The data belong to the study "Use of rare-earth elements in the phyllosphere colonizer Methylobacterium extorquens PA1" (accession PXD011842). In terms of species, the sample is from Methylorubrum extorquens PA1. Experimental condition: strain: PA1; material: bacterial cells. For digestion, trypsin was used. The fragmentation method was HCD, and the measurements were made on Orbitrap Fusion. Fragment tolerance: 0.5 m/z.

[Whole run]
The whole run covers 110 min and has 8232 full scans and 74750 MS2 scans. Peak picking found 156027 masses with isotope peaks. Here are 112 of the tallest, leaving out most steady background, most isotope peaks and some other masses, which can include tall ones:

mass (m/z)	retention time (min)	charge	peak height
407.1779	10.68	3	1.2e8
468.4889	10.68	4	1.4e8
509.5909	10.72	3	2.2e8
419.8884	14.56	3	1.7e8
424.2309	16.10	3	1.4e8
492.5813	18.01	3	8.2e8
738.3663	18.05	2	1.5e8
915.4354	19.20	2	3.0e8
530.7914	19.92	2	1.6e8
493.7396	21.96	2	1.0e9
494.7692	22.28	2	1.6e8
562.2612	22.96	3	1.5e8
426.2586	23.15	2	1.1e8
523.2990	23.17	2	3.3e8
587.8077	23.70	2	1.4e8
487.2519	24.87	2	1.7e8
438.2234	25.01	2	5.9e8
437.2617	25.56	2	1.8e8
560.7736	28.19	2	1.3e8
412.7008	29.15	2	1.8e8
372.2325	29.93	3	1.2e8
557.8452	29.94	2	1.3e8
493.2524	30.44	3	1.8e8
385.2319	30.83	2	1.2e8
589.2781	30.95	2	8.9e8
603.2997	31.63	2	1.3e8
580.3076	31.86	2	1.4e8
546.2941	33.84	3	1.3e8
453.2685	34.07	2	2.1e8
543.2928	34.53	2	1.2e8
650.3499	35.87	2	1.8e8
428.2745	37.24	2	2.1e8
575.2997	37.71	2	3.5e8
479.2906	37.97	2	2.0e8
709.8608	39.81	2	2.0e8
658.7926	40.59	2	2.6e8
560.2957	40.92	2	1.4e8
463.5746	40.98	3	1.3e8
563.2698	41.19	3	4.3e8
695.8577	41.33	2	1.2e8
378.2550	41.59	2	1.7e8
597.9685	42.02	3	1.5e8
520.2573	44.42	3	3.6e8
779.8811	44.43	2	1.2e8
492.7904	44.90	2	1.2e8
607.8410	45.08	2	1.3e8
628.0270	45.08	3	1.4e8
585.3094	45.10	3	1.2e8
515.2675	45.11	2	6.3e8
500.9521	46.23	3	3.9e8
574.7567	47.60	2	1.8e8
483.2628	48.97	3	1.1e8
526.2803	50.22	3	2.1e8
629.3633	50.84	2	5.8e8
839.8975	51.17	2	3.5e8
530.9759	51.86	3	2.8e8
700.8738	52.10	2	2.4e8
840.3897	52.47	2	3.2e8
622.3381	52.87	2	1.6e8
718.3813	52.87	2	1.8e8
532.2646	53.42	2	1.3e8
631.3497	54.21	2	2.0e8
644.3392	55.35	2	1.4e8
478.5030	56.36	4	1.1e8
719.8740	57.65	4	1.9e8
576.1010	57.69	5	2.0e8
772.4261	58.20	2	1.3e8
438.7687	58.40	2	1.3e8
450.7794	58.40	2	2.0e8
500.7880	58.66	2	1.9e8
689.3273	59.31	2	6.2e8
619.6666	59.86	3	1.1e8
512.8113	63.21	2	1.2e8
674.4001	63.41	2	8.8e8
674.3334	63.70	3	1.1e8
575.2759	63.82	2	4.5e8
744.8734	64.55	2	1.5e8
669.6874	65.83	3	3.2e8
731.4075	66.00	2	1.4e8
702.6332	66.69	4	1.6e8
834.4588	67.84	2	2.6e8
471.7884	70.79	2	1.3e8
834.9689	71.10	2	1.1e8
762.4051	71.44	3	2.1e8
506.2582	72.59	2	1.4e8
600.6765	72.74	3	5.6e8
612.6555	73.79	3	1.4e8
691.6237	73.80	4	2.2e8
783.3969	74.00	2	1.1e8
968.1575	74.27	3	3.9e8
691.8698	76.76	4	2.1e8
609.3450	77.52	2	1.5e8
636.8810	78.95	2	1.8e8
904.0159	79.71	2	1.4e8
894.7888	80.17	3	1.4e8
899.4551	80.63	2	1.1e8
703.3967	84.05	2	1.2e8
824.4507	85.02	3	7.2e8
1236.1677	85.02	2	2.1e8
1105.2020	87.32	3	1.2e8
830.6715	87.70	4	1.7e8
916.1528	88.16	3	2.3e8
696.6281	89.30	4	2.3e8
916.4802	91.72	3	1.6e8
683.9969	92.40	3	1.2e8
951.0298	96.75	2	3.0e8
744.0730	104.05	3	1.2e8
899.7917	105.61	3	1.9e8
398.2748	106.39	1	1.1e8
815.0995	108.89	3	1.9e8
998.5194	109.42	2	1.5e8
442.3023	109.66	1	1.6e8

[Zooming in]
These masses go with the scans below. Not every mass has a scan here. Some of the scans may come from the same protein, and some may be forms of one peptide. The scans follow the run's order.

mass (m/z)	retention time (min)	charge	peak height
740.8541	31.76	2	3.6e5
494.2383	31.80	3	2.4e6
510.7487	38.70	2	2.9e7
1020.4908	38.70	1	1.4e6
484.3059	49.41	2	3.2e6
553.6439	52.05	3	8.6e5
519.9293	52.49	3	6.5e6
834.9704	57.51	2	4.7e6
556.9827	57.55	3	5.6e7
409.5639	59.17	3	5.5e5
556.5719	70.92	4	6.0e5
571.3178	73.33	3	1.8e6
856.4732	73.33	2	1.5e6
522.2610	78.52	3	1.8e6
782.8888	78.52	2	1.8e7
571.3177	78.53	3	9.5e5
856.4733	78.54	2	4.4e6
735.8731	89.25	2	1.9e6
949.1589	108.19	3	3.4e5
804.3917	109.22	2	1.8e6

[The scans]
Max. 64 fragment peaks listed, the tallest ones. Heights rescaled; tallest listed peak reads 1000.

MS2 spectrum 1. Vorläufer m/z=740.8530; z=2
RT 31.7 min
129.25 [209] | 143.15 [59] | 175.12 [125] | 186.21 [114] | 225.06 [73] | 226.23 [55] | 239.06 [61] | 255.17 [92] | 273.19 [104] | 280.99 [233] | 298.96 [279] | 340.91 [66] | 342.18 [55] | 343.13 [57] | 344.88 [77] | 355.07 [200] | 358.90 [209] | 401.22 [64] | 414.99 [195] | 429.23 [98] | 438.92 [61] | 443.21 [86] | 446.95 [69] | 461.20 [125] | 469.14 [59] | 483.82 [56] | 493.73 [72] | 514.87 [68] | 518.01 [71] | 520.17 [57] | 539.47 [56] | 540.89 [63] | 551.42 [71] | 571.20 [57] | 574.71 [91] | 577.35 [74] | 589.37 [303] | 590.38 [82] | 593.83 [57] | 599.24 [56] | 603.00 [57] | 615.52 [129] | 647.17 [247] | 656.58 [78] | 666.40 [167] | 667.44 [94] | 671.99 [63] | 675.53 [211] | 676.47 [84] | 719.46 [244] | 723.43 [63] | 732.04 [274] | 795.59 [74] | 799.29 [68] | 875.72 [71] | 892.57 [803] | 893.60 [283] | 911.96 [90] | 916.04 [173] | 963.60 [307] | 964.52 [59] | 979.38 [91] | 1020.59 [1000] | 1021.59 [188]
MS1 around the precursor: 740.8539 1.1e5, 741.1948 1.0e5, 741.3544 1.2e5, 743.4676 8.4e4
Ions assigned:
- 175.12: y1
- 666.40: y5
- 795.59: y6
- 892.57: y7
- 446.95: y7 2+
- 963.60: y8
- 1020.59: y9
- 647.17: y12 2+
- 675.53: y13 2+
- 461.20: b5
- 589.37: b7
- 443.21: b5-H2O
- 732.04: precursor-H2O 2+
- 590.38: b7 M+1
- 667.44: y5 M+1
- 893.60: y7 M+1
- 964.52: y8 M+1
- 1021.59: y9 M+1
Possible sequences:
* MGSGKGAPEYWAAR	firm, 99%

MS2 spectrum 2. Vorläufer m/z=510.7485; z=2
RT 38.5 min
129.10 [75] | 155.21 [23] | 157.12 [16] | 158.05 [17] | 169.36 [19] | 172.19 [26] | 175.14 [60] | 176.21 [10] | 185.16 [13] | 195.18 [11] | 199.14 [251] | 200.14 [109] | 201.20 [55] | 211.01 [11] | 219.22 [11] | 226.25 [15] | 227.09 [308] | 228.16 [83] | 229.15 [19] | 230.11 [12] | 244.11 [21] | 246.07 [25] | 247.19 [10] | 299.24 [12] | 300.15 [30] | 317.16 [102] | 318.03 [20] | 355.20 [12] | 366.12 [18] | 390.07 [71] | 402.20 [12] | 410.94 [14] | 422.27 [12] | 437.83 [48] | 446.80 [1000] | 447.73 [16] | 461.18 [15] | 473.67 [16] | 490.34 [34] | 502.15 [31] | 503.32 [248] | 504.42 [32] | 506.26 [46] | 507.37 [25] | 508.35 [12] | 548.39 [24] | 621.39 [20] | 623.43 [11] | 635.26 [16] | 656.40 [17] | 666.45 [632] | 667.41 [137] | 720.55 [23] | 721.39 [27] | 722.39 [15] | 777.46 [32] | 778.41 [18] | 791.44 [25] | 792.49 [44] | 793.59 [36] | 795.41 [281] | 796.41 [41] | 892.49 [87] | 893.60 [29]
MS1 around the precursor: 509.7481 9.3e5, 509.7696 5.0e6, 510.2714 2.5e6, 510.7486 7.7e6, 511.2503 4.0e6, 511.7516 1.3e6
Relative to scan 1, the neutral mass is about 460.21 Da lighter. Recurring here: scan 1's y1, y5, y6, y7 and y7 2+. Shifted by that mass: that scan's b7 to 129.10 (b2 here), y8 to 503.32 (y4 here).
Ions assigned:
- 175.14: y1
- 246.07: y2
- 317.16: y3
- 503.32: y4
- 666.45: y5
- 795.41: y6
- 892.49: y7
- 446.80: y7 2+
- 129.10: b2
- 300.15: y3-NH3
- 777.46: y6-H2O
- 490.34: a5
- 504.42: y4 M+1
- 667.41: y5 M+1
- 796.41: y6 M+1
- 893.60: y7 M+1
Possible sequences:
* GAPEYWAAR	firm, 99%

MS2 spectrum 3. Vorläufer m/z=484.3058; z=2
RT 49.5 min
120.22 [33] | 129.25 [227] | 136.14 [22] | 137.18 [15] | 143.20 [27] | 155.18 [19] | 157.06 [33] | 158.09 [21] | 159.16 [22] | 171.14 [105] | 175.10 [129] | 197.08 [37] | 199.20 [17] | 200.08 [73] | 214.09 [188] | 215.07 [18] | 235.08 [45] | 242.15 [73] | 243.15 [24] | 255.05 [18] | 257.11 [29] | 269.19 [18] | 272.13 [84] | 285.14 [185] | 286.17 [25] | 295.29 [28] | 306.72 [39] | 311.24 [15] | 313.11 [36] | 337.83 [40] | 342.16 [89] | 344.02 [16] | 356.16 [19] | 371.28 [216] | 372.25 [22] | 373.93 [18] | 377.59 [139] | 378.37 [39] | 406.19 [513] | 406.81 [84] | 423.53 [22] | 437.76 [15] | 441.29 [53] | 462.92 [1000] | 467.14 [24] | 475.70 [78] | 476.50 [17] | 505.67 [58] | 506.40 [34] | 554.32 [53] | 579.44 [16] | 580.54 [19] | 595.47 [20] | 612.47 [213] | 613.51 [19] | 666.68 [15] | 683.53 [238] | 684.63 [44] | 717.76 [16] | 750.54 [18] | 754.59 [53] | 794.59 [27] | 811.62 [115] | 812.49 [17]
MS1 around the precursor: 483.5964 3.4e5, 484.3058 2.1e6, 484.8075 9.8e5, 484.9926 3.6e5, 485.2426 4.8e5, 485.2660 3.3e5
Ions assigned:
- 175.10: y1
- 371.28: y3
- 612.47: y5
- 306.72: y5 2+
- 683.53: y6
- 342.16: y6 2+
- 754.59: y7
- 377.59: y7 2+
- 811.62: y8
- 406.19: y8 2+
- 214.09: b2
- 285.14: b3
- 595.47: y5-NH3
- 794.59: y8-NH3
- 129.25: a1
- 372.25: y3 M+1
- 613.51: y5 M+1
- 684.63: y6 M+1
- 812.49: y8 M+1
Possible sequences:
* [+43.0058]-LGAAKLPVR	good, 85%

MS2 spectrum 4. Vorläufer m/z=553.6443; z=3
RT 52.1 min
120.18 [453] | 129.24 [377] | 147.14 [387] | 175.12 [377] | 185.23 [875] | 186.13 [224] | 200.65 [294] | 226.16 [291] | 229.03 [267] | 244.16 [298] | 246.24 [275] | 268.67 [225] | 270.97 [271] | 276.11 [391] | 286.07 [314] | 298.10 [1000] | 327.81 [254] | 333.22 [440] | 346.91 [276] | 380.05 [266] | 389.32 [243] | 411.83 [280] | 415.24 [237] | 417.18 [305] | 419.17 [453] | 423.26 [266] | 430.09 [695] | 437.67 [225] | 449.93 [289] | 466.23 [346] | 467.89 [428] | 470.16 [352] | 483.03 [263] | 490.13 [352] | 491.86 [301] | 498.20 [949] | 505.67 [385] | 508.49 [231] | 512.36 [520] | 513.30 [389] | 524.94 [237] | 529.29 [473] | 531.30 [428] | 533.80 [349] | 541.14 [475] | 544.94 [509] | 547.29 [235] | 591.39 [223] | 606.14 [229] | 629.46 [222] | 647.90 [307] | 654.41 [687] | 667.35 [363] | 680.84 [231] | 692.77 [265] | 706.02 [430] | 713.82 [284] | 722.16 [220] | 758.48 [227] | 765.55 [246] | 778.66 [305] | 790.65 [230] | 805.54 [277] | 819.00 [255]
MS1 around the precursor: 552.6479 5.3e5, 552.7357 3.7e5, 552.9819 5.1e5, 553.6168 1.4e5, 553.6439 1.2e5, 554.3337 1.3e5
Ions assigned:
- 175.12: y1
- 333.22: y3
- 470.16: y4
- 541.14: y5
- 654.41: y6
- 327.81: y6 2+
- 498.20: b4
- 298.10: b5 2+
- 346.91: b6 2+
- 805.54: b7
- 467.89: b8 2+
- 244.16: y2-H2O
Possible sequences:
* MRPLPPLEALAHASR	firm, 99%

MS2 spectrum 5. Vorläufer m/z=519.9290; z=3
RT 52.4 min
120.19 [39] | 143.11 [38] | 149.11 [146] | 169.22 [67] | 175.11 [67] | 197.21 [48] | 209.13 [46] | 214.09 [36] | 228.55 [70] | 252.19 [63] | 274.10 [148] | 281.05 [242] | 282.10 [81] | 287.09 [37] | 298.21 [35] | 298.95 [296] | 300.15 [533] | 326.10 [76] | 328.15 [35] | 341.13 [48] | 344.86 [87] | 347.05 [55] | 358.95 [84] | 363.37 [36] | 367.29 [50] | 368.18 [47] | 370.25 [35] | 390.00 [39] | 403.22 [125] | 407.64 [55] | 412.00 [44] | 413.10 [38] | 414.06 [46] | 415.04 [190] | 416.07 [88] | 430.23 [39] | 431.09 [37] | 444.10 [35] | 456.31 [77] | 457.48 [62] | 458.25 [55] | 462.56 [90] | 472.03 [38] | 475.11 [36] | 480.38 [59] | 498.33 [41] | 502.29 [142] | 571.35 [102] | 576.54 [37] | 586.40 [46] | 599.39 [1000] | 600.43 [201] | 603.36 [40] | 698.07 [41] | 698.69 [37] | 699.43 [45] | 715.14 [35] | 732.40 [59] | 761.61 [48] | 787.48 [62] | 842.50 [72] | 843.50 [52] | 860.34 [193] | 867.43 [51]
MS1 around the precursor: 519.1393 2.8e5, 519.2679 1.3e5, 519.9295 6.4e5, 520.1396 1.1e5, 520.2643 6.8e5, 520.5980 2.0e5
Ions assigned: -
Possible sequences: none found

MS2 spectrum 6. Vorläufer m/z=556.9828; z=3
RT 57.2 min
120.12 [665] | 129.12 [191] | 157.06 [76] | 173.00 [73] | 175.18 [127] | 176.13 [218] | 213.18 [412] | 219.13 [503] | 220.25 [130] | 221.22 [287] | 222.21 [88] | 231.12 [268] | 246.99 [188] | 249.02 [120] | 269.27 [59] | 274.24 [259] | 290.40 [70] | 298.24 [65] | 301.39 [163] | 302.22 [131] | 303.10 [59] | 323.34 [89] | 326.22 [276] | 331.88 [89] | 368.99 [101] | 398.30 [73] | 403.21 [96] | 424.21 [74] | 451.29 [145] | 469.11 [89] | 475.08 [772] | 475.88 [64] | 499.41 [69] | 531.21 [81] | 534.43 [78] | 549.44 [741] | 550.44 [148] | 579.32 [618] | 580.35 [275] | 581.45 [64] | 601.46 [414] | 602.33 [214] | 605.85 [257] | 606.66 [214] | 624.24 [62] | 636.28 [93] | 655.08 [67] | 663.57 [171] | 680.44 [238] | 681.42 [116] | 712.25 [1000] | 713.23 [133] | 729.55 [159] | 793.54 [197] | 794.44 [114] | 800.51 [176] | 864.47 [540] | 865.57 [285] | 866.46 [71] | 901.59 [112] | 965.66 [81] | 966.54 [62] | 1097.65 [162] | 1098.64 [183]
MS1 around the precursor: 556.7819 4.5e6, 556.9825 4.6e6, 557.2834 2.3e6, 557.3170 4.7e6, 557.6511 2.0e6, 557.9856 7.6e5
Ions assigned:
- 175.18: y1
- 274.24: y2
- 403.21: y3
- 601.46: y5
- 729.55: y6
- 800.51: y7
- 901.59: y8
- 451.29: y8 2+
- 1097.65: y10
- 549.44: y10 2+
- 605.85: y11 2+
- 663.57: y12 2+
- 712.25: y13 2+
- 475.08: y13 3+
- 246.99: b2
- 157.06: y1-H2O
- 326.22: b3-H2O
- 219.13: a2
- 301.39: y5 2+ or y8 3+
- 120.12: imm. F
- 602.33: y5 M+1
Possible sequences:
* VFPDLPVTAKPTEVR	firm, 99%

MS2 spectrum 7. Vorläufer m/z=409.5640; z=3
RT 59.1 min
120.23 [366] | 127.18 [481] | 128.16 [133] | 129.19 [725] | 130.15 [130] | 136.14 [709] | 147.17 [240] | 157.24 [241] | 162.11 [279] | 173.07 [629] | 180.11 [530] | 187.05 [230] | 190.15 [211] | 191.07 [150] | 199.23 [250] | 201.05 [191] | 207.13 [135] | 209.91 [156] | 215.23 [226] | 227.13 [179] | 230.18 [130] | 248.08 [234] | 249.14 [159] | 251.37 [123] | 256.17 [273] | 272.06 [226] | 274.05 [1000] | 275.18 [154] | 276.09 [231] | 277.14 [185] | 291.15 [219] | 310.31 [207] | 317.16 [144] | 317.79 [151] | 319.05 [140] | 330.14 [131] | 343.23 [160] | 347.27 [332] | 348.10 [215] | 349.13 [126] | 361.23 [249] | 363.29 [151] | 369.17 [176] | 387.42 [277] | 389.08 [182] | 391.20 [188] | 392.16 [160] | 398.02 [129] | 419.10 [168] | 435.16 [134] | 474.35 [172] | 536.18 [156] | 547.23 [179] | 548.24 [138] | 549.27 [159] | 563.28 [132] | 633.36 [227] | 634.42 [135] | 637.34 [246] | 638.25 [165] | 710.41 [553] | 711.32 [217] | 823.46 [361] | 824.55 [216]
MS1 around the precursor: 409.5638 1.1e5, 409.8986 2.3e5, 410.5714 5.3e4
Ions assigned: -
Possible sequences: unassigned

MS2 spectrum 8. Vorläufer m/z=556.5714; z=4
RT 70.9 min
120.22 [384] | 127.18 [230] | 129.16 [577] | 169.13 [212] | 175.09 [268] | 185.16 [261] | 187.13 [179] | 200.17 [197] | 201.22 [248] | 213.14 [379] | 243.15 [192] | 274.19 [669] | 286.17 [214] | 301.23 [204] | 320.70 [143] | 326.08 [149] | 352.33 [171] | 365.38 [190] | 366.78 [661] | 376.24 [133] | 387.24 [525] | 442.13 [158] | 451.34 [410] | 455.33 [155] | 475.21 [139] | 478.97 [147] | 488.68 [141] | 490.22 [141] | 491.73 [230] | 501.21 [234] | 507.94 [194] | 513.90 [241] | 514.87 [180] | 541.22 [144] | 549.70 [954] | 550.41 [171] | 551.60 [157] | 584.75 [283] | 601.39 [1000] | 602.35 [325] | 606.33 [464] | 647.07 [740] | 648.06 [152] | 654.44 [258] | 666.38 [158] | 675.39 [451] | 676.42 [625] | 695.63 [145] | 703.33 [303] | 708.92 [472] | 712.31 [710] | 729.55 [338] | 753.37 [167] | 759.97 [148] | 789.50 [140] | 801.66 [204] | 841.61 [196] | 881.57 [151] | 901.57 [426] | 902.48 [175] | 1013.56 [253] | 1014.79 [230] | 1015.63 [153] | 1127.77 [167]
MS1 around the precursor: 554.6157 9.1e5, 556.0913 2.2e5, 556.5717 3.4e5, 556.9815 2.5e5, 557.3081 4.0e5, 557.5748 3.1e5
Relative to scan 6, the neutral mass is about 554.33 Da heavier. Recurring here: scan 6's y2, y5, y6, y8, y8 2+, y10 2+, y11 2+ and y13 3+.
Ions assigned:
- 175.09: y1
- 274.19: y2
- 601.39: y5
- 301.23: y5 2+
- 729.55: y6
- 365.38: y6 2+
- 901.57: y8
- 451.34: y8 2+
- 549.70: y10 2+
- 366.78: y10 3+
- 606.33: y11 2+
- 475.21: y13 3+
- 647.07: y17 3+
- 708.92: y18 3+
- 286.17: b2
- 654.44: b5
- 1013.56: b8
- 881.57: b7-NH3
- 712.31: b12 2+ or y13 2+
- 120.22: imm. F
- 602.35: y5 M+1
- 902.48: y8 M+1
Possible sequences:
* VWIRVFPDLPVTAKPTEVR	firm, 99%

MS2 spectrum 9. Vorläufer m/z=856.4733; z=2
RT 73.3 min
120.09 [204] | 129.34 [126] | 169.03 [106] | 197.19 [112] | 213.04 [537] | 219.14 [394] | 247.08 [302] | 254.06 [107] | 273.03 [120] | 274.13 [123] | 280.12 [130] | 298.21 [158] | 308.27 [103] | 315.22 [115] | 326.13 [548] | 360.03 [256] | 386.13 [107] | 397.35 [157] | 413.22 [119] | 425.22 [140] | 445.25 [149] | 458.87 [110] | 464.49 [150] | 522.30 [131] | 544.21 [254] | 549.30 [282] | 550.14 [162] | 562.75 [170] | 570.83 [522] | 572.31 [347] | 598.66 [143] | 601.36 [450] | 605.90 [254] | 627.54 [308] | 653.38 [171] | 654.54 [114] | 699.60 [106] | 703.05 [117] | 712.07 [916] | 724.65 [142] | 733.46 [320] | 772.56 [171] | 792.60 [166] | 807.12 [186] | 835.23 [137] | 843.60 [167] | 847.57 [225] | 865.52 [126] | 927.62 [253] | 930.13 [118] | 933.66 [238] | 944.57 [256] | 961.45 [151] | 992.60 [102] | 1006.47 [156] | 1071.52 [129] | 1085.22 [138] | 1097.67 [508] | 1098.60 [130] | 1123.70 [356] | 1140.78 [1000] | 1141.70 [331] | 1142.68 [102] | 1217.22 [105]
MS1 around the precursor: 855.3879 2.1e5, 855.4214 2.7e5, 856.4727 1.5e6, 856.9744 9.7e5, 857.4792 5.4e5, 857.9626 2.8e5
Against scan 6, the neutral mass is about 43.01 Da heavier. Recurring here: scan 6's b2, y2 and y5. Moved by the same mass, divided by the ion's charge: scan 6's y6 to 772.56, y7 to 843.60, y8 to 944.57, y10 to 1140.78, y10 2+ to 570.83.
Ions assigned:
- 274.13: y2
- 601.36: y5
- 772.56: y6
- 843.60: y7
- 944.57: y8
- 522.30: y9 2+
- 1140.78: y10
- 570.83: y10 2+
- 627.54: y11 2+
- 733.46: y13 2+
- 807.12: y14 2+
- 247.08: b2
- 572.31: b5
- 326.13: b3-H2O
- 219.14: a2
- 847.57: precursor-H2O 2+
- 120.09: imm. F
- 1141.70: y10 M+1
Possible sequences:
* VFPDLPVTAK[+43.0058]PTEVR	good, 90%

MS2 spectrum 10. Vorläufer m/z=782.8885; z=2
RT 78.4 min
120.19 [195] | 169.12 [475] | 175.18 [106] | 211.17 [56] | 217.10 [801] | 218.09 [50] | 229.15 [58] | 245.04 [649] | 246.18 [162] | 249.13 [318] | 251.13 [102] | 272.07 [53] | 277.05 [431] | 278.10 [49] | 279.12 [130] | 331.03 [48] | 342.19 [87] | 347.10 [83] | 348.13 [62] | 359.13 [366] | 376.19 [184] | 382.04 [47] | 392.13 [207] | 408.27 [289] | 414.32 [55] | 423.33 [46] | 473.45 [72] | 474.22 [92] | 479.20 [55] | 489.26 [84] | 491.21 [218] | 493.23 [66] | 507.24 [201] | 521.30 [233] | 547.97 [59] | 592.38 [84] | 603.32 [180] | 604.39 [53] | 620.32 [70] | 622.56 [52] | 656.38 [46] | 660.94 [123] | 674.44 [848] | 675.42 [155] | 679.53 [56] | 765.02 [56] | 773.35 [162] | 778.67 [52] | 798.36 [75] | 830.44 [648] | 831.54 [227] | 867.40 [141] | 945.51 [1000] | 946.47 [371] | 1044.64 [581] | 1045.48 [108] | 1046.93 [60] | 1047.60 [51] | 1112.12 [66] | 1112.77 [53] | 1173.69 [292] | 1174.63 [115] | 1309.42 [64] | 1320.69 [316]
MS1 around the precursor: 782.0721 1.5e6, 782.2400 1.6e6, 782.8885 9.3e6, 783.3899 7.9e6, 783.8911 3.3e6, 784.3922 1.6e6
Ions assigned:
- 175.18: y1
- 359.13: y3
- 474.22: y4
- 603.32: y5
- 674.44: y6
- 773.35: y7
- 830.44: y8
- 945.51: y9
- 473.45: y9 2+
- 1044.64: y10
- 1173.69: y11
- 1320.69: y12
- 660.94: y12 2+
- 245.04: b2
- 392.13: b3
- 521.30: b4
- 620.32: b5
- 229.15: y2-NH3
- 342.19: y3-NH3
- 656.38: y6-H2O
- 217.10: a2
- 493.23: a4
- 592.38: a5
- 120.19: imm. F
- 604.39: y5 M+1
- 675.42: y6 M+1
- 831.54: y8 M+1
- 946.47: y9 M+1
- 1045.48: y10 M+1
- 1174.63: y11 M+1
Possible sequences:
* IMFEVDGVAEDIAR	firm, 99%

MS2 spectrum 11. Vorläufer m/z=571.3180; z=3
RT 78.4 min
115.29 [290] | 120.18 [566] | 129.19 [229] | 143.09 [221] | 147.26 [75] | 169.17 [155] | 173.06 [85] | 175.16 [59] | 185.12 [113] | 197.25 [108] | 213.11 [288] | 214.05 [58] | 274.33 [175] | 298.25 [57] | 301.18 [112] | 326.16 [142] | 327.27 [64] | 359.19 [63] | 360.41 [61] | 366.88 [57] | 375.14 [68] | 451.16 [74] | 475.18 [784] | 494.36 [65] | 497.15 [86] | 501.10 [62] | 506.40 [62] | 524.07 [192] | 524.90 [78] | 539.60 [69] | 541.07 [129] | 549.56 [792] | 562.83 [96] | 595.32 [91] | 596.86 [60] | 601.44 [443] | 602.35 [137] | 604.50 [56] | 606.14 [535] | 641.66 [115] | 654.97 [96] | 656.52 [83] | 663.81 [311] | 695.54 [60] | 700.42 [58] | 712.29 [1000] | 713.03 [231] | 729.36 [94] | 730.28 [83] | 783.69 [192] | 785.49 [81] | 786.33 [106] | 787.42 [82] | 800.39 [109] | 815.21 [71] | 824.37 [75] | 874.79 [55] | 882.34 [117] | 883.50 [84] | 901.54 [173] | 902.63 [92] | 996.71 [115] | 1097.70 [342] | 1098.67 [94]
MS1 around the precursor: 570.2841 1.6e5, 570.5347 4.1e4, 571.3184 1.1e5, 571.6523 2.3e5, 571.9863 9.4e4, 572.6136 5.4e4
Against scan 6, this peptide measures about 43.01 Da heavier. Shared peaks include scan 6's y7, y8, y8 2+, y10, y10 2+, y11 2+, y12 2+ and y13 3+.
Ions assigned:
- 175.16: y1
- 274.33: y2
- 601.44: y5
- 729.36: y6
- 800.39: y7
- 901.54: y8
- 451.16: y8 2+
- 501.10: y9 2+
- 1097.70: y10
- 549.56: y10 2+
- 366.88: y10 3+
- 606.14: y11 2+
- 663.81: y12 2+
- 475.18: y13 3+
- 785.49: y14 2+
- 524.07: y14 3+
- 143.09: b1
- 359.19: a3
- 301.18: y5 2+ or y8 3+
- 712.29: y13 2+ or b6
- 120.18: imm. F
- 602.35: y5 M+1
- 902.63: y8 M+1
- 1098.67: y10 M+1
Possible sequences:
* [+43.0058]-VFPDLPVTAKPTEVR	good, 85%

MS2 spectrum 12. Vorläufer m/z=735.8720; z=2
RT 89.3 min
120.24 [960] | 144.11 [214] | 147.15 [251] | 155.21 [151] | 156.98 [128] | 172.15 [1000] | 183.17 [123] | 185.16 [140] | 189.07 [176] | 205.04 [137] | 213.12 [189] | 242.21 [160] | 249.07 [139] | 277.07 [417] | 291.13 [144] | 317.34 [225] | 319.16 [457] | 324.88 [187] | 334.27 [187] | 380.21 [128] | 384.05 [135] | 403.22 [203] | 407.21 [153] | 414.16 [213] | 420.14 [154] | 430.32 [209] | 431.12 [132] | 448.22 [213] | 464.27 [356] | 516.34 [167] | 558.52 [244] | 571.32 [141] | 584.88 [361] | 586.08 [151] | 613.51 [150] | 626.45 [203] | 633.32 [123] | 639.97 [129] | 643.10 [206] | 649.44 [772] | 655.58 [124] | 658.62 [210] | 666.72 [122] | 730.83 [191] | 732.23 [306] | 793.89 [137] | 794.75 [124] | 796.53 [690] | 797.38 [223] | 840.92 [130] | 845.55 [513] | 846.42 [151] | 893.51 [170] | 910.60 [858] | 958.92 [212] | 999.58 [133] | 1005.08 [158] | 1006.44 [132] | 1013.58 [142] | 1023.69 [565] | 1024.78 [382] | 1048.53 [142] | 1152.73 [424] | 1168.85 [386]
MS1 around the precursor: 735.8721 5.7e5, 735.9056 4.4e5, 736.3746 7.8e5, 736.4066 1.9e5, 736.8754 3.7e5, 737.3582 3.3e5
Ions assigned:
- 147.15: y1
- 317.34: y3
- 464.27: y4
- 649.44: y6
- 796.53: y7
- 910.60: y8
- 1023.69: y9
- 1152.73: y10
- 172.15: b2
- 319.16: b3
- 448.22: b4
- 242.21: y2-H2O
- 893.51: y8-NH3
- 430.32: b4-H2O
- 144.11: a2
- 291.13: a3
- 120.24: imm. F
- 797.38: y7 M+1
- 1024.78: y9 M+1
Possible sequences:
* [+57.0215]-GGFELNFGQFGLK	tentative, 60%

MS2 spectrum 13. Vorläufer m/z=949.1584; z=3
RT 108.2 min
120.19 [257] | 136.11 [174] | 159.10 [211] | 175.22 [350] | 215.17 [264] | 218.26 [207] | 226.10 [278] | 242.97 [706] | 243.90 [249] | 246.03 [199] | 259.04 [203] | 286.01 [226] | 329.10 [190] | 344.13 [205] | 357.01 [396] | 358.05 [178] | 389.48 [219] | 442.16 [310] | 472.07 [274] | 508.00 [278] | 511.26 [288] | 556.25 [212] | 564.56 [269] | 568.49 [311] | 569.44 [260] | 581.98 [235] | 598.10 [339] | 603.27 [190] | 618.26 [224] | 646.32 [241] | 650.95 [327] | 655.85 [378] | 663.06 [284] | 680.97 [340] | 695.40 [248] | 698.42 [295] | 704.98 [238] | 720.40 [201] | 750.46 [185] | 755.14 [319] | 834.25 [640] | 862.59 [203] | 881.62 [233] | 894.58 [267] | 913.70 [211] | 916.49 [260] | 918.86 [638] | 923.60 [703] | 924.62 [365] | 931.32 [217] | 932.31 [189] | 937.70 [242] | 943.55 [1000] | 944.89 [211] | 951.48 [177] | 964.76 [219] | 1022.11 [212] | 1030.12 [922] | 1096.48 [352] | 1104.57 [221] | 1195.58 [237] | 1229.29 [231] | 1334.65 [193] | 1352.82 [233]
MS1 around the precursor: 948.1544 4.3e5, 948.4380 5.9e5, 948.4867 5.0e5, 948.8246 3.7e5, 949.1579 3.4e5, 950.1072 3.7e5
Ions assigned: -
Possible sequences: no reliable match

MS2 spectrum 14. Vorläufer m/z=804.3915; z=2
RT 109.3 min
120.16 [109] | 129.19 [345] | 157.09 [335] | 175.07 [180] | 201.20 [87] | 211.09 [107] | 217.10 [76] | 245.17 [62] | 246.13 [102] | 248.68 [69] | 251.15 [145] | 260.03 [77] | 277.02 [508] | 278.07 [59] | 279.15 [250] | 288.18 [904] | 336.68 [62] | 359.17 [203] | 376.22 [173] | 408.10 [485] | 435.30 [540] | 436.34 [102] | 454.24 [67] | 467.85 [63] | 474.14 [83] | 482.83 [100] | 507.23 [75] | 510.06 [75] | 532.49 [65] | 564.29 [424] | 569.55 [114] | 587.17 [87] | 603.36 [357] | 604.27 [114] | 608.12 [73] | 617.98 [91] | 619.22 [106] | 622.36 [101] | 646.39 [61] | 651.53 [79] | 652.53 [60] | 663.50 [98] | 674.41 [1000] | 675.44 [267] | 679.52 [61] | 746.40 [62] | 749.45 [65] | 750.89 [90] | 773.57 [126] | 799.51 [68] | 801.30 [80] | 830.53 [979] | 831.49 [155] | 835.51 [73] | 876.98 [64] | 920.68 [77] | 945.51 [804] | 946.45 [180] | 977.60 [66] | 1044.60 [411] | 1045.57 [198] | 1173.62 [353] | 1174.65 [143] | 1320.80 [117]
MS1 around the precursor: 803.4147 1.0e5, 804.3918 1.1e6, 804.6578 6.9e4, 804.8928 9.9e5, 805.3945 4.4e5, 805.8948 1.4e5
Compared with scan 10, this peptide measures about 43.01 Da heavier. Recurring here: that scan's y5, y6, y7, y8, y9, y10, y11 and y12. Shifted by that mass: scan 10's b2 to 288.18, b3 to 435.30, b4 to 564.29, b5 to 663.50.
Ions assigned:
- 175.07: y1
- 246.13: y2
- 359.17: y3
- 603.36: y5
- 674.41: y6
- 773.57: y7
- 830.53: y8
- 945.51: y9
- 1044.60: y10
- 1173.62: y11
- 1320.80: y12
- 157.09: b1
- 288.18: b2
- 435.30: b3
- 564.29: b4
- 663.50: b5
- 835.51: b7
- 646.39: b5-NH3
- 129.19: a1
- 977.60: a9
- 120.16: imm. F
- 436.34: b3 M+1
- 604.27: y5 M+1
- 675.44: y6 M+1
- 831.49: y8 M+1
- 946.45: y9 M+1
- 1045.57: y10 M+1
- 1174.65: y11 M+1
Possible sequences:
* [+43.0058]-IMFEVDGVAEDIAR	good, 90%

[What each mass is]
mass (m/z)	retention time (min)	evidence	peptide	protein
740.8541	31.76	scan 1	MGSGKGAPEYWAAR	rplP
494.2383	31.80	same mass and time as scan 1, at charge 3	MGSGKGAPEYWAAR	rplP
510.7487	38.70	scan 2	GAPEYWAAR	rplP
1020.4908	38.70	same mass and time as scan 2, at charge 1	GAPEYWAAR	rplP
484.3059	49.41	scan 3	[+43.0058]-LGAAKLPVR	rplP
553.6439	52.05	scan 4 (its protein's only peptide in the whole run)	MRPLPPLEALAHASR	Type II toxin-antitoxin system HicA family toxin (A0AAX3WCR3) (rests on one peptide)
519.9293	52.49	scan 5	no label	-
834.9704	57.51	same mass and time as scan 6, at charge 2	VFPDLPVTAKPTEVR	rplP
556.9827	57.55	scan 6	VFPDLPVTAKPTEVR	rplP
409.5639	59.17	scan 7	no label	-
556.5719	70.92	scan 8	VWIRVFPDLPVTAKPTEVR	rplP
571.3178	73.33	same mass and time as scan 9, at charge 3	VFPDLPVTAK[+43.0058]PTEVR	rplP
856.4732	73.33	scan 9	VFPDLPVTAK[+43.0058]PTEVR	rplP
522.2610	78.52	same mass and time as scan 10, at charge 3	IMFEVDGVAEDIAR	rplP
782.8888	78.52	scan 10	IMFEVDGVAEDIAR	rplP
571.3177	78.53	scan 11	[+43.0058]-VFPDLPVTAKPTEVR	rplP
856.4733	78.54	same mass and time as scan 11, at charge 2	[+43.0058]-VFPDLPVTAKPTEVR	rplP
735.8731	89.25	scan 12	[+57.0215]-GGFELNFGQFGLK (uncertain)	rplP, if the peptide is right
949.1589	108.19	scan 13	no label	-
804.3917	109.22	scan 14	[+43.0058]-IMFEVDGVAEDIAR	rplP

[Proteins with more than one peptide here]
- Scans 1, 2, 3, 6, 8, 9, 10, 11 and 14: 6 peptides of Large ribosomal subunit protein uL16 (rplP, A9W4Q8, Methylorubrum extorquens). These scans cover residues 64-96, 102-115 and 120-128 of its 137 residues. Scan 12 may belong here too.